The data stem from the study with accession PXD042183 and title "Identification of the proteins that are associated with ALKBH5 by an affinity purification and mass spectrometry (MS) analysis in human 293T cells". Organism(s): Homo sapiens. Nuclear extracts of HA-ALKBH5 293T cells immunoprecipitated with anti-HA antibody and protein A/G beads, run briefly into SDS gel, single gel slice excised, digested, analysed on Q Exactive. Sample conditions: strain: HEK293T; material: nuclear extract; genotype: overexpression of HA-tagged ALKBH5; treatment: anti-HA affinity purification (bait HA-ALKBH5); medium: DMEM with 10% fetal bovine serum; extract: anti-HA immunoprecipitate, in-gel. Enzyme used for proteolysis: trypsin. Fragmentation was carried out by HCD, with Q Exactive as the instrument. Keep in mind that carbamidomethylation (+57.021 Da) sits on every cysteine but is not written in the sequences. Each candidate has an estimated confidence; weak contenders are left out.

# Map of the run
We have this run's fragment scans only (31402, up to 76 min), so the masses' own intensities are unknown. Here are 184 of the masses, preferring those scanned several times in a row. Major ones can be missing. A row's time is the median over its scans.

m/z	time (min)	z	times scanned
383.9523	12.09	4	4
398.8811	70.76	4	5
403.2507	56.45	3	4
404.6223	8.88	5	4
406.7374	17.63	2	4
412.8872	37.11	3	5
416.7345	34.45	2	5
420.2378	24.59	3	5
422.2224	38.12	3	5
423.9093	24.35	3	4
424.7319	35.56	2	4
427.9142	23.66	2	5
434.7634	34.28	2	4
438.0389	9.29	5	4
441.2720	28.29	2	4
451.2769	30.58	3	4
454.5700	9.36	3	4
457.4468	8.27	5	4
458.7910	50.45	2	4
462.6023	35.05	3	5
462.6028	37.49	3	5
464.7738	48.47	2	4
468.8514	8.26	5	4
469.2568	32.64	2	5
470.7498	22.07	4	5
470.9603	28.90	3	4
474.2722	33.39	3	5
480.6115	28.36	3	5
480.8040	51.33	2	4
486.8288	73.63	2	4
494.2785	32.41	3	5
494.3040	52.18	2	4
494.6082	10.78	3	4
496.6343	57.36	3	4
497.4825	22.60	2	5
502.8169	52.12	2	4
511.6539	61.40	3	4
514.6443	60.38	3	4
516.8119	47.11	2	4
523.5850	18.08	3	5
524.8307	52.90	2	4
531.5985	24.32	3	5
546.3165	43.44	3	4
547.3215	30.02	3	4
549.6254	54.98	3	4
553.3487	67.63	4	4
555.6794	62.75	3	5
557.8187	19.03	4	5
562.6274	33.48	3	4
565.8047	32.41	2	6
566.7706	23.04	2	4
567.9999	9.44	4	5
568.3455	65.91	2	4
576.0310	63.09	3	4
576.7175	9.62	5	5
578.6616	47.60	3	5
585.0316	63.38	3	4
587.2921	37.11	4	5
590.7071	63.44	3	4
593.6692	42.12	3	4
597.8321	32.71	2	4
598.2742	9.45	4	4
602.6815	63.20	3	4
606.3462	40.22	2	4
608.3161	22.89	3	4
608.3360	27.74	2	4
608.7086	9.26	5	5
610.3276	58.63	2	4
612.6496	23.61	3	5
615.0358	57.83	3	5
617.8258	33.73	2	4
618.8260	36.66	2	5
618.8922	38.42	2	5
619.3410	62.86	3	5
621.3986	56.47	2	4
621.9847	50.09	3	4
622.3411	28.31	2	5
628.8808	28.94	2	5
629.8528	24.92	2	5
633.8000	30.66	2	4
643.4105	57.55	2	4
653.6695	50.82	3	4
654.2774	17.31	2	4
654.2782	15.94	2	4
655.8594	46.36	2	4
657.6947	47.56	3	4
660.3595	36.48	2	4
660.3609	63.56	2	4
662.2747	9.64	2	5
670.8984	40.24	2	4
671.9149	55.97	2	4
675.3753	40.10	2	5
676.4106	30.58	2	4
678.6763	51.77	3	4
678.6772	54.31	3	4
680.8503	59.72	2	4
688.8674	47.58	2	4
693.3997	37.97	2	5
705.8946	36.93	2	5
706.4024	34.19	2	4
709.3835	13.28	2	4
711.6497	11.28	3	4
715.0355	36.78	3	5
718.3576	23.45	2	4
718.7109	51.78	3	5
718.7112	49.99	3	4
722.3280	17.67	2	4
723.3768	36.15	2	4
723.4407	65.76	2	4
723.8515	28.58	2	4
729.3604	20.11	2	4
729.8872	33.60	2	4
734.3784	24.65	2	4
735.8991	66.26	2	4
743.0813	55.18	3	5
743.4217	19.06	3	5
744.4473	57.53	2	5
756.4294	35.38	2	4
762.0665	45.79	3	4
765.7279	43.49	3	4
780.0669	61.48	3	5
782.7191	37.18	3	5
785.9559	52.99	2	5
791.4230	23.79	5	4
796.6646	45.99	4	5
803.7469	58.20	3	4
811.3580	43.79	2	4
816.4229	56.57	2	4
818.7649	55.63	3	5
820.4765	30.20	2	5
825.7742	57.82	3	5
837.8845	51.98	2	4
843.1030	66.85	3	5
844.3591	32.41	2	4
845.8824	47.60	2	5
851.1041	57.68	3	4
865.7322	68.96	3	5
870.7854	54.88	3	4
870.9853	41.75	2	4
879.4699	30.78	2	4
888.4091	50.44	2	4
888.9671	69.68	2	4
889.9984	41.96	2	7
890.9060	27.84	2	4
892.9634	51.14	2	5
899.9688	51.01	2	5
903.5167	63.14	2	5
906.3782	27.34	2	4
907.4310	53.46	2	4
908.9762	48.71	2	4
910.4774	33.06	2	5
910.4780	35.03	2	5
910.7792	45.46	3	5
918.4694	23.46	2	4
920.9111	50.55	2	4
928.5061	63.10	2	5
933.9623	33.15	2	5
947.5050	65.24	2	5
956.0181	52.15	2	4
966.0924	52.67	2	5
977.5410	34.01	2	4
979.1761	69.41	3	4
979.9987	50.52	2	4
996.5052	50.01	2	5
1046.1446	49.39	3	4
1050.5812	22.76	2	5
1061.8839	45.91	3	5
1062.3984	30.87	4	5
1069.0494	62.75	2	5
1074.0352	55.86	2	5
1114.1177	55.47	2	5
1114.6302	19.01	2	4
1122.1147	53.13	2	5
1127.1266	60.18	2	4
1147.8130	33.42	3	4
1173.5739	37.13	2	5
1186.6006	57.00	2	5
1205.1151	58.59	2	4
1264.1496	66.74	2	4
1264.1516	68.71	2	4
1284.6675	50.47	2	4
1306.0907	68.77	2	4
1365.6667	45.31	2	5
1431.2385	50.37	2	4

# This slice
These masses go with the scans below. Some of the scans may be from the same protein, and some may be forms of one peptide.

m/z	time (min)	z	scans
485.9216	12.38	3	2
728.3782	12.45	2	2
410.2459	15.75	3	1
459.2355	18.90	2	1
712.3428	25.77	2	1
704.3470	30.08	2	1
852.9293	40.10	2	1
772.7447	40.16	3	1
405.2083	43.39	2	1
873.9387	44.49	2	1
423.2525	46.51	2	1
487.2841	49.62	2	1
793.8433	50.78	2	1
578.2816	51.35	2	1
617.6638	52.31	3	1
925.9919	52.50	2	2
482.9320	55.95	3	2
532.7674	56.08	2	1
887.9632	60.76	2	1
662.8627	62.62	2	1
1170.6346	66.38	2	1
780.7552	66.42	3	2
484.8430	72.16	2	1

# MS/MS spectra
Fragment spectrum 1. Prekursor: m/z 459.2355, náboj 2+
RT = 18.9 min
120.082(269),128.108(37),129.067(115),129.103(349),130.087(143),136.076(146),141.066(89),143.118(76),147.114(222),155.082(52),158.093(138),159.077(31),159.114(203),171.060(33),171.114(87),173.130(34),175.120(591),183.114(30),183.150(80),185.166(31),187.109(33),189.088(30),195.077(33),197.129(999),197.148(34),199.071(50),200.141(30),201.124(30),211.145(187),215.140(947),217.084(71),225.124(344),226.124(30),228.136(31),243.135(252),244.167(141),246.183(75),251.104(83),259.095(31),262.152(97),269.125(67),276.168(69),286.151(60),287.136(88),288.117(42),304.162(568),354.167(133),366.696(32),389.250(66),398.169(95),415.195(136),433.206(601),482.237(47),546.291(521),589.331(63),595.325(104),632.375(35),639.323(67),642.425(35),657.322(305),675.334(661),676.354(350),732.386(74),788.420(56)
Candidate sequences: {"ELEIEER": "90%"}
Identified fragments:
  158.09 y1-NH3
  175.12 y1
  215.14 a2
  225.12 b2-H2O
  243.14 b2
  259.10 int EE
  286.15 y2-H2O
  287.14 y2-NH3
  304.16 y2
  354.17 b3-H2O
  415.20 y3-H2O
  433.21 y3
  546.29 y4
  657.32 y5-H2O
  675.33 y5
  788.42 y6

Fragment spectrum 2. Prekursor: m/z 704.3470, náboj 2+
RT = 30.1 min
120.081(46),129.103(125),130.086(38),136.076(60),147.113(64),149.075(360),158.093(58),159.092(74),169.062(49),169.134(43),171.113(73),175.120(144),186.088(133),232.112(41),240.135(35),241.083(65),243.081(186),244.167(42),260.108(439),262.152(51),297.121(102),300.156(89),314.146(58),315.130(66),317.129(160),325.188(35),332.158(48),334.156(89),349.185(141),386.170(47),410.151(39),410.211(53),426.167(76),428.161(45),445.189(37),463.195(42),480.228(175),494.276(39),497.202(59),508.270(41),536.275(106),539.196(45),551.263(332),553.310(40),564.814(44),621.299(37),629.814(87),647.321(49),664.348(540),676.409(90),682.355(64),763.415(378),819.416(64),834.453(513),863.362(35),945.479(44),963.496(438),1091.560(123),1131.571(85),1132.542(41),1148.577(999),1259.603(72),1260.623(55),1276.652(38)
Candidate sequences: {"MQGQEAVLAMSSR": "99%"}
Identified fragments:
  158.09 y1-NH3
  171.11 int AV
  175.12 y1
  186.09 int QG
  232.11 a2
  243.08 b2-NH3
  260.11 b2
  262.15 y2
  297.12 int GQE-H2O
  300.16 int EAV
  314.15 int QGQ
  315.13 int GQE
  317.13 b3
  332.16 y3-NH3
  349.19 y3
  386.17 int GQEA
  428.16 b4-NH3
  445.19 b4
  463.20 y4-NH3
  480.23 y4
  551.26 y5
  629.81 y12-H2O^2
  647.32 y6-NH3
  664.35 y6
  763.42 y7
  834.45 y8
  945.48 y9-H2O
  963.50 y9
  1091.56 y10
  1148.58 y11
  1259.60 y12-NH3

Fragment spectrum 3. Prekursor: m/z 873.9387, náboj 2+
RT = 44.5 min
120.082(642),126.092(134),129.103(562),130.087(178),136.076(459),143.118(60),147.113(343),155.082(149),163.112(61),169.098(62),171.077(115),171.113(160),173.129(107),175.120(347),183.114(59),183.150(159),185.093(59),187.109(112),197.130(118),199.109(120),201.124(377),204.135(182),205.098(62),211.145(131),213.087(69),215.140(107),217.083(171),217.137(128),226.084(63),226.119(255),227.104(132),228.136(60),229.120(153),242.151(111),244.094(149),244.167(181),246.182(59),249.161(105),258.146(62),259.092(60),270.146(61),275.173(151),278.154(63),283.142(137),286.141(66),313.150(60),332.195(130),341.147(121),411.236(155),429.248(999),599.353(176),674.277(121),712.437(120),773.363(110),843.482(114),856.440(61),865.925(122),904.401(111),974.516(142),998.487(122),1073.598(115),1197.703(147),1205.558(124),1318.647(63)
Candidate sequences: {"[+42.0106]-KDCEVVMMIGLPGAGK": "80%"}
Identified fragments:
  129.10 y1-H2O
  130.09 y1-NH3
  143.12 a1
  147.11 y1
  171.11 b1
  187.11 y2-NH3
  204.14 y2
  226.12 int PGA
  258.15 a2
  275.17 y3
  283.14 int PGAG
  286.14 b2
  332.20 y4
  429.25 y5
  599.35 y7
  674.28 b5
  712.44 y8
  773.36 b6
  843.48 y9
  904.40 b7
  974.52 y10
  1073.60 y11
  1205.56 b10

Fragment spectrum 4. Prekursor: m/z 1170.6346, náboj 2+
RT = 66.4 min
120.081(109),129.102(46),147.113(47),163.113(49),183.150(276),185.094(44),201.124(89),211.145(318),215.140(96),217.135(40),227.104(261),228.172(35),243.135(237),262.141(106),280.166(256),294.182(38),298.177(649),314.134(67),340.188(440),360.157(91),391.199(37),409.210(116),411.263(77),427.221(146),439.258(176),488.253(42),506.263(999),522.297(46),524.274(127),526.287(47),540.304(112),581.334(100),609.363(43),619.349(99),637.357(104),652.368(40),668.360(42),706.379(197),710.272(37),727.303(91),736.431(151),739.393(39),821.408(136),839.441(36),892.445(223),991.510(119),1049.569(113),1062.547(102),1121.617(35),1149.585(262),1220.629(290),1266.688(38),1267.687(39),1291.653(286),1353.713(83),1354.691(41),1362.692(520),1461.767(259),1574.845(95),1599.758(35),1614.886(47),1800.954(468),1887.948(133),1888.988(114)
Candidate sequences: {"IEPLSPELVAAASAVADSLPFDK": "90%"}
Identified fragments:
  120.08 F immonium
  129.10 y1-H2O
  147.11 y1
  183.15 int PL-CO
  185.09 int SP
  201.12 int LS
  211.15 int PL
  215.14 a2
  227.10 int EP
  243.14 b2
  262.14 y2
  280.17 int PLS-H2O
  298.18 int PLS
  314.13 int SPE
  340.19 b3
  360.16 int PFD
  391.20 y3-H2O
  409.21 y3
  427.22 int EPLS
  439.26 int PELV
  488.25 y4-H2O
  506.26 y4
  522.30 b5-H2O
  524.27 int PLSPE
  540.30 b5
  581.33 int PELVAA
  609.36 a6
  619.35 y5
  637.36 b6
  706.38 y6
  821.41 y7
  892.45 y8
  991.51 y9
  1062.55 y10
  1149.59 y11
  1220.63 y12
  1291.65 y13
  1362.69 y14
  1461.77 y15
  1574.85 y16
  1800.95 y18

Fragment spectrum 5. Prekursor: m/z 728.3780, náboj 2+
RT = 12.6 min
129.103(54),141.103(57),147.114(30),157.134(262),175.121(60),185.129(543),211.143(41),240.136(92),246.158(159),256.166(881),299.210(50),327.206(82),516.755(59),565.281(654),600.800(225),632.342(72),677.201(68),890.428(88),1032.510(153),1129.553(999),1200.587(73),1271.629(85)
Candidate sequences: {"ALAAPAAEEKEEAR": "99%"}
Identified fragments:
  157.13 a2
  175.12 y1
  185.13 b2
  240.14 int AAP
  246.16 y2
  256.17 b3
  299.21 a4
  327.21 b4
  516.76 y9^2
  565.28 y10^2
  600.80 y11^2
  632.34 y5
  890.43 y7
  1032.51 y9
  1129.55 y10
  1200.59 y11
  1271.63 y12

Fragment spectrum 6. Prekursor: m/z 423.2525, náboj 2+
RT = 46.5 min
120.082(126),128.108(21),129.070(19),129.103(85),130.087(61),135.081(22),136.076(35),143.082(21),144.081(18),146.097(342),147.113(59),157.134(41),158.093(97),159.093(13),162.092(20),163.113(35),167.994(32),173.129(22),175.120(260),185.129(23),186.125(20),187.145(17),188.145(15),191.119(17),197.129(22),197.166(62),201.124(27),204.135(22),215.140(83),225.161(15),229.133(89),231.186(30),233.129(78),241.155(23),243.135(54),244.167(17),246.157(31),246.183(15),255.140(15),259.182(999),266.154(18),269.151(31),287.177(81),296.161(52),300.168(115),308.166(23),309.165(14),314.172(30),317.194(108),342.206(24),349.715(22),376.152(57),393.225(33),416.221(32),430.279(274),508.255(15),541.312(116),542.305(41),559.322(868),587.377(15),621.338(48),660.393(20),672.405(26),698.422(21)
Candidate sequences: {"[+26.0157]-FIEIAAR": "70%"}
Identified fragments:
  120.08 F immonium
  143.08 int AA
  146.10 a1
  157.13 int IA-CO
  158.09 y1-NH3
  175.12 y1
  185.13 int IA
  215.14 int IE-CO
  229.13 y2-NH3
  243.14 int IE
  246.16 y2
  259.18 a2
  287.18 b2
  296.16 int EIA-H2O
  300.17 y3-NH3
  314.17 int EIA
  317.19 y3
  416.22 b3
  430.28 y4
  541.31 y5-H2O
  559.32 y5
  672.41 y6

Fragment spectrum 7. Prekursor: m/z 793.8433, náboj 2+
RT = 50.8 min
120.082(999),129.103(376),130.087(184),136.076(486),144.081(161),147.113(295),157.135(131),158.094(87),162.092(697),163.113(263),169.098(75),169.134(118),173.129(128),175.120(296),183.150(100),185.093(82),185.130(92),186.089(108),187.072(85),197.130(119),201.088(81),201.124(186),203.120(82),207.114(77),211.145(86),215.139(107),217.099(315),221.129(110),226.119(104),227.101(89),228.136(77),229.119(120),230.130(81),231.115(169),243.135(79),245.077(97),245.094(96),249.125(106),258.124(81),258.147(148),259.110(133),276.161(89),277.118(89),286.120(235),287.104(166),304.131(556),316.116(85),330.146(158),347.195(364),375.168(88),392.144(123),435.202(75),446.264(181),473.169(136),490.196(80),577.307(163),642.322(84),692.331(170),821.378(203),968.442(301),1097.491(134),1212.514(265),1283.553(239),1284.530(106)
Candidate sequences: {"[+42.0106]-FNADEFEDMVAEK": "55%"}
Identified fragments:
  120.08 F immonium
  129.10 y1-H2O
  130.09 y1-NH3
  147.11 y1
  158.09 int NA-CO
  162.09 a1
  186.09 int NA
  187.07 int AD
  201.09 int AE
  231.12 int MV
  245.08 int DE
  249.13 int EF-CO
  258.15 y2-H2O
  259.11 int EF-H2O
  276.16 y2
  277.12 int EF
  286.12 b2-H2O
  287.10 b2-NH3
  304.13 b2
  316.12 int ADE
  347.20 y3
  375.17 b3
  392.14 int DEF
  446.26 y4
  473.17 b4-NH3
  490.20 b4
  577.31 y5
  692.33 y6
  821.38 y7
  968.44 y8
  1097.49 y9
  1212.51 y10
  1283.55 y11

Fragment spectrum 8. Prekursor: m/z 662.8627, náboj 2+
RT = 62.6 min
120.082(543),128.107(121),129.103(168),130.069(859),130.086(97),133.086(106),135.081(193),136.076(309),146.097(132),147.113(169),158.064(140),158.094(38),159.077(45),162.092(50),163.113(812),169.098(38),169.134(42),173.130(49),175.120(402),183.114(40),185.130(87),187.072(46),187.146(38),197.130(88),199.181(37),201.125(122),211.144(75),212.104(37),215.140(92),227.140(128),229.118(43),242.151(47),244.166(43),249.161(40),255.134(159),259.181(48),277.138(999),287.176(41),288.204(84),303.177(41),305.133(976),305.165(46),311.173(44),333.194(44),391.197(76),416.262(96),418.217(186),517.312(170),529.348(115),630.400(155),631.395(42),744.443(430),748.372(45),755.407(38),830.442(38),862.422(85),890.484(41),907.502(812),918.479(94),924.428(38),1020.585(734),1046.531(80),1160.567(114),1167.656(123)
Candidate sequences: {"[+26.0157]-MFLYNLTLQR": "85%"}
Identified fragments:
  120.08 F immonium
  130.07 a1
  136.08 Y immonium
  158.06 b1
  158.09 y1-NH3
  175.12 y1
  187.15 int LT-CO
  197.13 int LT-H2O
  215.14 int LT
  242.15 int LQ
  277.14 a2
  303.18 y2
  305.13 b2
  391.20 int LYN
  416.26 y3
  418.22 b3
  517.31 y4
  630.40 y5
  744.44 y6
  890.48 y7-NH3
  907.50 y7
  1020.59 y8
  1167.66 y9

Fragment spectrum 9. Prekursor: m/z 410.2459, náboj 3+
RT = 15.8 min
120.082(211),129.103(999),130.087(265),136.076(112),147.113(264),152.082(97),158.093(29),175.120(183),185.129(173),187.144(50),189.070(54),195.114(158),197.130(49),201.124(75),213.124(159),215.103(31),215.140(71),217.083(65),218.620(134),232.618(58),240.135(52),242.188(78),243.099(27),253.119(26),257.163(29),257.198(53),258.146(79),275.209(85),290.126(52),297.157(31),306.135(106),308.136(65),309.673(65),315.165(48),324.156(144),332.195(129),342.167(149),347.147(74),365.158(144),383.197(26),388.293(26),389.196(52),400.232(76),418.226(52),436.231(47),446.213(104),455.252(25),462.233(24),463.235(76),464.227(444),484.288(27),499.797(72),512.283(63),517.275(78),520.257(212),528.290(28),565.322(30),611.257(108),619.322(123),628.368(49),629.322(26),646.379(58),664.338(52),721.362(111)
Candidate sequences: {"[+26.0157]-VSELKEELKK": "85%"}
Identified fragments:
  129.10 y1-H2O
  130.09 y1-NH3
  147.11 y1
  185.13 a2
  195.11 b2-H2O
  213.12 b2
  257.20 y2-H2O
  275.21 y2
  324.16 b3-H2O
  342.17 b3
  388.29 y3
  455.25 b4
  499.80 y8-H2O^2
  628.37 y5-H2O
  646.38 y5

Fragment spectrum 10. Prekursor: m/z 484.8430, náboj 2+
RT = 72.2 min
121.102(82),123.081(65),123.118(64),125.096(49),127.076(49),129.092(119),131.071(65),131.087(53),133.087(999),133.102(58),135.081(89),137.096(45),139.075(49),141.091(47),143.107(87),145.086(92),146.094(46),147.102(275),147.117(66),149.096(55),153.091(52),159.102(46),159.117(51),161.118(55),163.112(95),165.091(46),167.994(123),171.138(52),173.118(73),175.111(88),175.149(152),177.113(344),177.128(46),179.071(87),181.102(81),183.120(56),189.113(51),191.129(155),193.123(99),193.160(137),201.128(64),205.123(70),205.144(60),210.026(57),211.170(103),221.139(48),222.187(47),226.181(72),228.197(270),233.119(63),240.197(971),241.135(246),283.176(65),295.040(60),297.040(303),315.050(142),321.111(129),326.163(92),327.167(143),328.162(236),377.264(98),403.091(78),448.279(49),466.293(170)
Candidate sequences: unidentified

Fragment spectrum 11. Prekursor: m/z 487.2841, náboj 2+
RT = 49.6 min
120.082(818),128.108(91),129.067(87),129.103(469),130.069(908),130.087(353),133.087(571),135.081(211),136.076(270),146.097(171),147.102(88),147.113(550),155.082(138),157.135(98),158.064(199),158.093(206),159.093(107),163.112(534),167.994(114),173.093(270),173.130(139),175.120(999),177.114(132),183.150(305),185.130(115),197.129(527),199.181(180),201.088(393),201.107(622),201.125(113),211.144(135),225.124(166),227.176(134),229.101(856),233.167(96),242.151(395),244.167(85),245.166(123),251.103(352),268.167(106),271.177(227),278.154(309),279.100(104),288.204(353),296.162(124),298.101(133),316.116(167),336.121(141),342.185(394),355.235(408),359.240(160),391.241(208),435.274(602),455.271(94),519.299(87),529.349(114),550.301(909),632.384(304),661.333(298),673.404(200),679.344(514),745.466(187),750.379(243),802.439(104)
Candidate sequences: {"[+26.0157]-MAILQIMK": "90%"}
Identified fragments:
  129.10 y1-H2O
  130.07 a1
  130.09 y1-NH3
  147.11 y1
  158.06 b1
  201.11 a2
  229.10 b2
  278.15 y2
  342.19 b3
  355.24 int ILQ
  391.24 y3
  455.27 b4
  519.30 y4
  632.38 y5
  745.47 y6

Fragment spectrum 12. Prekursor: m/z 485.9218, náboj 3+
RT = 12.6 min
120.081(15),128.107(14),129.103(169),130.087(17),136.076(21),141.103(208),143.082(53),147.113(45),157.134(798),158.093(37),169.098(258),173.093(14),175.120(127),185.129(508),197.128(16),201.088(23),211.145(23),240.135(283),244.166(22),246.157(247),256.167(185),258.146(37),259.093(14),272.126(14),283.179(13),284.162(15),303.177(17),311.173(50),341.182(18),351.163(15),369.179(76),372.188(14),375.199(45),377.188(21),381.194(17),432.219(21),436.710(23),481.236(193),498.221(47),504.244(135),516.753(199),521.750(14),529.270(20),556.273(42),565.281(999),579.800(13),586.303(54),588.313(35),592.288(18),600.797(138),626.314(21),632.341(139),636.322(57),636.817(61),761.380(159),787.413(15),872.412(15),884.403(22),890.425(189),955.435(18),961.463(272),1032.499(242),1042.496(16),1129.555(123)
Same neutral mass as scan 5, in a different charge state and at about the same time. Recurring here: scan 5's y2, y5, y7, y9, y9^2, y10, y10^2 and y11^2.
Candidate sequences: {"ALAAPAAEEKEEAR": "99%"}
Identified fragments:
  141.10 int AP-CO
  143.08 int AA
  157.13 a2
  158.09 y1-NH3
  169.10 int AP
  173.09 int AE-CO
  175.12 y1
  185.13 b2
  201.09 int AE
  240.14 int AAP
  246.16 y2
  256.17 b3
  258.15 int EK
  259.09 int EE
  272.13 int AAE
  311.17 int AAPA
  369.18 int PAAE
  372.19 y6-H2O^2
  375.20 y3
  381.19 y6^2
  436.71 y7-H2O^2
  481.24 y8^2
  498.22 int PAAEE
  504.24 y4
  516.75 y9^2
  556.27 y10-H2O^2
  565.28 y10^2
  592.29 y11-NH3^2
  600.80 y11^2
  626.31 int PAAEEK
  632.34 y5
  636.32 y12^2
  636.82 y12^2+i
  761.38 y6
  872.41 y7-H2O
  890.43 y7
  961.46 y8
  1032.50 y9
  1129.56 y10

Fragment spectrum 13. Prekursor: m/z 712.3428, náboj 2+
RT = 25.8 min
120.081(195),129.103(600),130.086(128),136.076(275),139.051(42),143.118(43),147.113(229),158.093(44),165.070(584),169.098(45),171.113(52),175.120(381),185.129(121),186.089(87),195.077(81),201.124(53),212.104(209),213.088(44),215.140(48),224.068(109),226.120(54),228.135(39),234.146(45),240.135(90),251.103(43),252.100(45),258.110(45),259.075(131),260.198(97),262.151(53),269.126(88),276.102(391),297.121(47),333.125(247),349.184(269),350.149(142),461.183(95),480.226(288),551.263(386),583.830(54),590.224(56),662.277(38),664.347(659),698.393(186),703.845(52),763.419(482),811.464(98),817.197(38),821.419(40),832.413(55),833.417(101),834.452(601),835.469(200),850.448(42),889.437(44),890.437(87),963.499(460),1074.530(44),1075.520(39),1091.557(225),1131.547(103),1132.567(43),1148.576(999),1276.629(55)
Relative to scan 2, this peptide measures about 15.99 Da heavier. Shared peaks include scan 2's y4, y5, y6, y7, y8, y9, y10 and y11. Moved by the same mass: scan 2's b2 to 276.10, b3 to 333.13, b4 to 461.18.
Candidate sequences: {"M[+15.9949]QGQEAVLAMSSR": "99%"}
Identified fragments:
  143.12 int AV-CO
  158.09 y1-NH3
  171.11 int AV
  175.12 y1
  185.13 int LA
  186.09 int QG
  212.10 b2-CH4SO
  258.11 int QE
  259.08 b2-NH3
  262.15 y2
  269.13 b3-CH4SO
  276.10 b2
  333.13 b3
  349.18 y3
  461.18 b4
  480.23 y4
  551.26 y5
  590.22 b5
  664.35 y6
  763.42 y7
  834.45 y8
  963.50 y9
  1074.53 y10-NH3
  1091.56 y10
  1131.55 y11-NH3
  1148.58 y11
  1276.63 y12

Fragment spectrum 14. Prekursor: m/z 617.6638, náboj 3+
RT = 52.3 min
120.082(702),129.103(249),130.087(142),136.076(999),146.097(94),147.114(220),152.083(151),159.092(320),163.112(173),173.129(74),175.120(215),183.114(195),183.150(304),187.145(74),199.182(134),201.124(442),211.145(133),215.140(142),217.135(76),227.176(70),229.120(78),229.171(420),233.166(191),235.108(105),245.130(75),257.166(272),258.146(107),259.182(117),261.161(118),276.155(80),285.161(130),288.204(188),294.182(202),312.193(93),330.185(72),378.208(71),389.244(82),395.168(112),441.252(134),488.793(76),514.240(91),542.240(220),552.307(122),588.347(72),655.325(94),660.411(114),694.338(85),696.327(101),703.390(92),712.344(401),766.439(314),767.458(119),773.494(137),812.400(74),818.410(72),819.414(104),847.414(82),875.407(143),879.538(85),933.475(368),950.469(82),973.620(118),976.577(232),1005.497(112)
Candidate sequences: {"[+42.0106]-HSQFIGYPITLYLEK": "70%", "[+42.0106]-HSQFLGYPITLYLEK": "10%"}
Leucine and isoleucine cannot be told apart here.
Identified fragments for the leading candidate:
  120.08 F immonium
  129.10 y1-H2O
  130.09 y1-NH3
  136.08 Y immonium
  147.11 y1
  152.08 a1
  258.15 y2-H2O
  276.16 y2
  294.18 int PIT-H2O
  312.19 int PIT
  389.24 y3
  395.17 b3
  488.79 y8^2
  514.24 a4
  542.24 b4
  552.31 y4
  588.35 int PITLY
  655.33 b5
  694.34 b6-H2O
  712.34 b6
  766.44 y6
  847.41 a7
  875.41 b7
  976.58 y8

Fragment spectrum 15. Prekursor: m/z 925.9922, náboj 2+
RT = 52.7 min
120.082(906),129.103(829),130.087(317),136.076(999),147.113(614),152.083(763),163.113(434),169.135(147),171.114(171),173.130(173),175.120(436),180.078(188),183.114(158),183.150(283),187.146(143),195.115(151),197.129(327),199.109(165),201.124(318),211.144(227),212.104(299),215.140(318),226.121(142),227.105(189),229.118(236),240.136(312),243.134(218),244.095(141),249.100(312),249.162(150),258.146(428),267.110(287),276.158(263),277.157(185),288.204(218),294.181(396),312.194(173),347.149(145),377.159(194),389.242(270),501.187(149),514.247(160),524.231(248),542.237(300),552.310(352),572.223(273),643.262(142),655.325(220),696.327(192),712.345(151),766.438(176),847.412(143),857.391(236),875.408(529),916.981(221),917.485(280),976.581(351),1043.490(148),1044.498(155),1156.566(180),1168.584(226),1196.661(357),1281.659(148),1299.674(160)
Candidate sequences: {"[+42.0106]-HSQFIGYPITLYLEK": "50%", "[+42.0106]-HSQFLGYPITLYLEK": "5%"}
Leucine and isoleucine cannot be told apart here.
Identified fragments for the leading candidate:
  120.08 F immonium
  129.10 y1-H2O
  130.09 y1-NH3
  136.08 Y immonium
  147.11 y1
  152.08 a1
  171.11 int IG
  180.08 b1
  183.15 int PI-CO
  187.15 int IT-CO
  197.13 int IT-H2O
  211.14 int PI
  215.14 int IT
  243.13 int LE
  249.10 b2-H2O
  249.16 int LY-CO
  258.15 y2-H2O
  267.11 b2
  276.16 y2
  277.16 int LY
  294.18 int PIT-H2O
  312.19 int PIT
  377.16 b3-H2O
  389.24 y3
  514.25 a4
  524.23 b4-H2O
  542.24 b4
  552.31 y4
  655.33 b5
  712.35 b6
  766.44 y6
  847.41 a7
  857.39 b7-H2O
  875.41 b7
  916.98 precursor-H2O^2
  917.49 precursor-NH3^2
  976.58 y8
  1168.58 b10-H2O
  1196.66 y10
  1281.66 b11-H2O
  1299.67 b11

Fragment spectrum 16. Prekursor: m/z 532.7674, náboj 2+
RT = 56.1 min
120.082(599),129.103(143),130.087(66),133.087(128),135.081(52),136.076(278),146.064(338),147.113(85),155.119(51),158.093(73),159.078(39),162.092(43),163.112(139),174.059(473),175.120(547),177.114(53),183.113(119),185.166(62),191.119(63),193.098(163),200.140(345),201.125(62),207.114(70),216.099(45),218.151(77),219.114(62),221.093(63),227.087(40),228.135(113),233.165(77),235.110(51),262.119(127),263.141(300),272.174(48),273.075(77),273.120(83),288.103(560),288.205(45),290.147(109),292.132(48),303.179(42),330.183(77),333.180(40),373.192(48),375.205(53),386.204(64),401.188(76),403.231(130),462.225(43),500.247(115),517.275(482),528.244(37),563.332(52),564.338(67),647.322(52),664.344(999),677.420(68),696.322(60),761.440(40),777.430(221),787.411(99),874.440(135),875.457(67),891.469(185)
Candidate sequences: {"[+42.0106]-MNLFNLDR": "99%"}
Identified fragments:
  120.08 F immonium
  146.06 a1
  158.09 y1-NH3
  174.06 b1
  175.12 y1
  200.14 int NL-CO
  228.14 int NL
  262.12 int FN
  273.12 y2-NH3
  288.10 b2
  290.15 y2
  373.19 a3
  375.21 int NLF
  386.20 y3-NH3
  401.19 b3
  403.23 y3
  500.25 y4-NH3
  517.28 y4
  647.32 y5-NH3
  664.34 y5
  777.43 y6
  874.44 y7-NH3
  891.47 y7

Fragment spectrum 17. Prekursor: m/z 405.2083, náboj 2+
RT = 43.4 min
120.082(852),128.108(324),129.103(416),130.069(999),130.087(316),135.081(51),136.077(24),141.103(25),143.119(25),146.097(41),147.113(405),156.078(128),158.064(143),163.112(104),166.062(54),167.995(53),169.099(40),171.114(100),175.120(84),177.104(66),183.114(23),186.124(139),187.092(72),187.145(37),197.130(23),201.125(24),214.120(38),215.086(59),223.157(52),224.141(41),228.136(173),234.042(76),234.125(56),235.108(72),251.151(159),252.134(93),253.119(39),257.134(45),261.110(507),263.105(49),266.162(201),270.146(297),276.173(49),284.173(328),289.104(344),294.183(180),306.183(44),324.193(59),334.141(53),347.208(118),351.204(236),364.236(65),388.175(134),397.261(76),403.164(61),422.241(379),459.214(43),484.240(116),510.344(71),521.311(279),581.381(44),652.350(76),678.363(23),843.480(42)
Candidate sequences: {"[+26.0157]-MMVAGFK": "90%"}
Identified fragments:
  120.08 F immonium
  129.10 y1-H2O
  130.07 a1
  130.09 y1-NH3
  143.12 int VA-CO
  147.11 y1
  158.06 b1
  171.11 int VA
  228.14 int VAG
  261.11 a2
  276.17 y2-H2O
  289.10 b2
  294.18 y2
  351.20 y3
  388.18 b3
  422.24 y4
  459.21 b4
  521.31 y5
  652.35 y6

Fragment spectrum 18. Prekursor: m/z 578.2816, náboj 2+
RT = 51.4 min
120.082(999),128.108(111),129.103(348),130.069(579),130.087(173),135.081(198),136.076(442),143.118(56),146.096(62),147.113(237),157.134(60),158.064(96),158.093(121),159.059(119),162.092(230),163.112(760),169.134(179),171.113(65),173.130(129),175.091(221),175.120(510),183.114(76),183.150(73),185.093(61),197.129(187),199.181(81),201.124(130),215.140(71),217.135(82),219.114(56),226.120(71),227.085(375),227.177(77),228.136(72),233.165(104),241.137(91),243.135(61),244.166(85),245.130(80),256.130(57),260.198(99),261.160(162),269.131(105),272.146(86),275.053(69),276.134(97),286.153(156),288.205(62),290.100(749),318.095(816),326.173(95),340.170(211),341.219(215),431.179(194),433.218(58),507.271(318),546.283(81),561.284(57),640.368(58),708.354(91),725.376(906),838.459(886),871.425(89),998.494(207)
Candidate sequences: {"[+26.0157]-MCLFAGFQR": "90%"}
Identified fragments:
  120.08 F immonium
  130.07 a1
  158.06 b1
  158.09 y1-NH3
  175.12 y1
  219.11 int FA
  233.17 int LF-CO
  261.16 int LF
  276.13 int FQ
  286.15 y2-NH3
  290.10 a2
  318.10 b2
  431.18 b3
  433.22 y3-NH3
  507.27 y4
  561.28 y5-NH3
  708.35 y6-NH3
  725.38 y6
  838.46 y7
  998.49 y8

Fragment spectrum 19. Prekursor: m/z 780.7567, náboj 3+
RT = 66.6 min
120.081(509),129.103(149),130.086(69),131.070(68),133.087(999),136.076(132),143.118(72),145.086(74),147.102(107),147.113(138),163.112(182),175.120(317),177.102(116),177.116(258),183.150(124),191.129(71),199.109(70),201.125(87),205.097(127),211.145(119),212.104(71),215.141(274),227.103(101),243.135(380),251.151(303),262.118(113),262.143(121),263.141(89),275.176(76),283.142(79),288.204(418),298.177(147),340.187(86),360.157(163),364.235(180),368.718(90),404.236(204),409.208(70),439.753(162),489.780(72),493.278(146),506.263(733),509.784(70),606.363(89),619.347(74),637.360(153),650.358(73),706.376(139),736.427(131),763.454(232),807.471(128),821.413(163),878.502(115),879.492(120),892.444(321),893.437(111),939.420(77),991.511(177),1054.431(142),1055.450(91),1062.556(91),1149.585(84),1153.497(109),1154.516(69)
The same neutral mass as scan 4, in a different charge state and at about the same time. Shared peaks include that scan's y4, y5, y6, y7, y8, y9, y10 and y11.
Candidate sequences: {"IEPLSPELVAAASAVADSLPFDK": "99%"}
Identified fragments:
  120.08 F immonium
  129.10 y1-H2O
  130.09 y1-NH3
  147.11 y1
  215.14 a2
  243.14 b2
  262.14 y2
  298.18 int PLS
  340.19 b3
  360.16 int PFD
  409.21 y3
  506.26 y4
  619.35 y5
  637.36 b6
  706.38 y6
  821.41 y7
  879.49 b8
  892.44 y8
  991.51 y9
  1062.56 y10
  1149.59 y11

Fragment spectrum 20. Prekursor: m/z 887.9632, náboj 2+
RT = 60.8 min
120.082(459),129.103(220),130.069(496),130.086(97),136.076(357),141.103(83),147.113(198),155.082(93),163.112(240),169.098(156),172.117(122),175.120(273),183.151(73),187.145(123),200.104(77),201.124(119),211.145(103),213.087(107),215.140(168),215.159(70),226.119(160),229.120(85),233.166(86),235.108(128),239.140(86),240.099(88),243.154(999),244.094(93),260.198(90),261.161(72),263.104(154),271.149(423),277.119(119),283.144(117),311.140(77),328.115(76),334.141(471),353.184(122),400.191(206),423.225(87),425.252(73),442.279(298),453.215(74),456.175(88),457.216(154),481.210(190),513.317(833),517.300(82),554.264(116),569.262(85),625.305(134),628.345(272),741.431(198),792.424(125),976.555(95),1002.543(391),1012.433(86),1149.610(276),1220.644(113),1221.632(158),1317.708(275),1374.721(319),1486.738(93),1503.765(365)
Candidate sequences: {"QVEQDAQALFQAGELK": "50%"}
Identified fragments:
  120.08 F immonium
  129.10 y1-H2O
  130.09 y1-NH3
  147.11 y1
  260.20 y2
  517.30 y5
  792.42 y7
  976.56 y9

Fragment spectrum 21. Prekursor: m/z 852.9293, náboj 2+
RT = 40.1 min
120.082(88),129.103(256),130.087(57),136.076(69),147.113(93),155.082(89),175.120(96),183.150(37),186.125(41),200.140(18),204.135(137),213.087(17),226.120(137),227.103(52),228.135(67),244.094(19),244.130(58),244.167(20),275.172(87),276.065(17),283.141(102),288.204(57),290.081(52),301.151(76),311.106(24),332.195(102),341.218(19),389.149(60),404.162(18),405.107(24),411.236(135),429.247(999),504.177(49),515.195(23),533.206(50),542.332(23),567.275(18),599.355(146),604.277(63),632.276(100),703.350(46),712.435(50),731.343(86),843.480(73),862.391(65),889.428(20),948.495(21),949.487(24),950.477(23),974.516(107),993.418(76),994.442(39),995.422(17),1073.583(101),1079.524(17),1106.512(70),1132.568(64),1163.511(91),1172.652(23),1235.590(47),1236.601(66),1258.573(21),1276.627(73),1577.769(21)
Candidate sequences: {"KDCEVVMMIGLPGAGK": "99%"}
Identified fragments:
  129.10 y1-H2O
  130.09 y1-NH3
  147.11 y1
  155.08 int PG
  186.13 y2-H2O
  204.14 y2
  226.12 b2-H2O
  227.10 b2-NH3
  244.13 b2
  275.17 y3
  276.07 int DC
  283.14 int PGAG
  290.08 int CE
  332.20 y4
  389.15 int CEV
  404.16 b3
  405.11 int DCE
  429.25 y5
  504.18 int DCEV
  515.20 b4-H2O
  533.21 b4
  542.33 y6
  599.36 y7
  604.28 a5
  632.28 b5
  703.35 a6
  712.44 y8
  731.34 b6
  843.48 y9
  862.39 b7
  974.52 y10
  993.42 b8
  1073.58 y11
  1106.51 b9
  1172.65 y12
  1276.63 b11

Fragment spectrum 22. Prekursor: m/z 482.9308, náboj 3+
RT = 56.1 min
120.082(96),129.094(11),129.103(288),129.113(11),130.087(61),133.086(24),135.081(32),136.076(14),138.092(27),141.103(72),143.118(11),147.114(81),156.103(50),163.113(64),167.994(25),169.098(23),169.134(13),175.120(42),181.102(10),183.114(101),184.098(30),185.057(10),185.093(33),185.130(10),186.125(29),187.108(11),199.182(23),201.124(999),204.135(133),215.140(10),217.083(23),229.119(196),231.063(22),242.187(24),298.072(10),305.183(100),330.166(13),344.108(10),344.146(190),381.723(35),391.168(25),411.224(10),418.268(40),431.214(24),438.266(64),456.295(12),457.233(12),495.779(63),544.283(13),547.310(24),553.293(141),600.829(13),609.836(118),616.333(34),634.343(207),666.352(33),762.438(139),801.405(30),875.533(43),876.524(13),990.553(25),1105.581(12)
Candidate sequences: {"DLLDDLKSELTGK": "99%"}
Identified fragments:
  129.10 y1-H2O
  130.09 y1-NH3
  147.11 y1
  186.13 y2-H2O
  187.11 y2-NH3
  201.12 a2
  204.14 y2
  215.14 int LT
  217.08 int SE
  229.12 b2
  231.06 int DD
  242.19 int LK
  305.18 y3
  330.17 int SEL
  344.15 int LDD
  381.72 y7^2
  418.27 y4
  431.21 int SELT
  438.27 y8^2
  457.23 b4
  495.78 y9^2
  544.28 y10-H2O^2
  547.31 y5
  553.29 y10^2
  600.83 y11-H2O^2
  609.84 y11^2
  616.33 y6-H2O
  634.34 y6
  762.44 y7
  875.53 y8
  990.55 y9
  1105.58 y10

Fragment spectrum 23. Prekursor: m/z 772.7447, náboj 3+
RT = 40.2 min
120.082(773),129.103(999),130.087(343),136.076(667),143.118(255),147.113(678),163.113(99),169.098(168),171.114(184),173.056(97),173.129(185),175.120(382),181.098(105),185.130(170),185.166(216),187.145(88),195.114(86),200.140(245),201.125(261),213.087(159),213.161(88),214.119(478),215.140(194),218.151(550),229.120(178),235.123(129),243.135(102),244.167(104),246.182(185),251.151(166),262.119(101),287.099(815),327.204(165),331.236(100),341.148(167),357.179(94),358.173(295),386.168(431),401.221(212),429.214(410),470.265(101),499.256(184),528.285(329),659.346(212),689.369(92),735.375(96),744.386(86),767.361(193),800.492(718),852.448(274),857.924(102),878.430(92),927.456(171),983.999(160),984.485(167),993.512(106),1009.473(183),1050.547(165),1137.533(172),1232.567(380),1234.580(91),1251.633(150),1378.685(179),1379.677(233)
Candidate sequences: {"DGNVLLHEMQIQHPTASLIAK isolated at M+1": "85%"}
Identified fragments:
  129.10 y1-H2O
  130.09 y1-NH3
  147.11 y1
  173.06 b2
  200.14 y2-H2O
  201.13 y2-NH3
  218.15 y2
  287.10 b3
  327.20 int NVL
  331.24 y3
  357.18 int PTAS
  358.17 a4
  386.17 b4
  470.27 int PTASL
  499.26 b5
  800.49 y8
  852.45 y15^2
  878.43 b8
  927.46 b17-H2O^2
  984.00 b18-H2O^2
  984.49 b18-NH3^2
  1009.47 b9
  1137.53 b10
  1378.69 b12
  1379.68 b12+i

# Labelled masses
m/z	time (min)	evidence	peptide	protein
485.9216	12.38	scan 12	ALAAPAAEEKEEAR	SLC7A5
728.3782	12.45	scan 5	ALAAPAAEEKEEAR	SLC7A5
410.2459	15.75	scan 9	[+26.0157]-VSELKEELKK	HNRNPU
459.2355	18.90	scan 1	ELEIEER	-
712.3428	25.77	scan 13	M[+15.9949]QGQEAVLAMSSR	SF3B3
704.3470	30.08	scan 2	MQGQEAVLAMSSR	SF3B3
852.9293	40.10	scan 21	KDCEVVMMIGLPGAGK	HNRNPU
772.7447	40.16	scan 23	DGNVLLHEMQIQHPTASLIAK isolated at M+1	CCT6A
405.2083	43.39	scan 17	[+26.0157]-MMVAGFK	HNRNPU
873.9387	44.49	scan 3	[+42.0106]-KDCEVVMMIGLPGAGK (uncertain)	HNRNPU, if the peptide is right
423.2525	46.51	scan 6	[+26.0157]-FIEIAAR (uncertain)	HNRNPU, if the peptide is right
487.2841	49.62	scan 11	[+26.0157]-MAILQIMK	TRIM28
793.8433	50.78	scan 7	[+42.0106]-FNADEFEDMVAEK (uncertain)	RPL10, if the peptide is right
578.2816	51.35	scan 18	[+26.0157]-MCLFAGFQR	HNRNPU
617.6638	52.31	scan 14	[+42.0106]-HSQFIGYPITLYLEK (uncertain)	HSP90AB1 (or a close relative), if the peptide is right
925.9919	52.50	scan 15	[+42.0106]-HSQFIGYPITLYLEK (only a guess)	HSP90AB1 (or a close relative), if the peptide is right
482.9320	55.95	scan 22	DLLDDLKSELTGK	ANXA5
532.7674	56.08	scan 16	[+42.0106]-MNLFNLDR	SMARCAD1
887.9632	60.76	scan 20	QVEQDAQALFQAGELK (uncertain)	ANXA5, if the peptide is right
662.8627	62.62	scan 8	[+26.0157]-MFLYNLTLQR	SF3B3
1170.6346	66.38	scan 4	IEPLSPELVAAASAVADSLPFDK	MRPS31
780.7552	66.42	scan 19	IEPLSPELVAAASAVADSLPFDK	MRPS31
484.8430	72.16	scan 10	no label	-

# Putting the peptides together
- Scans 2, 8 and 13: 2 peptides of Splicing factor 3B subunit 3 (SF3B3, Q15393). These scans cover residues 1-10 and 706-718 of its 1217 residues.
- Scans 9, 17, 18 and 21: 4 peptides of Heterogeneous nuclear ribonucleoprotein U (HNRNPU, Q00839). These scans cover residues 13-22, 495-510, 537-543 and 593-601 of its 825 residues. Scans 3 and 6 may belong here too.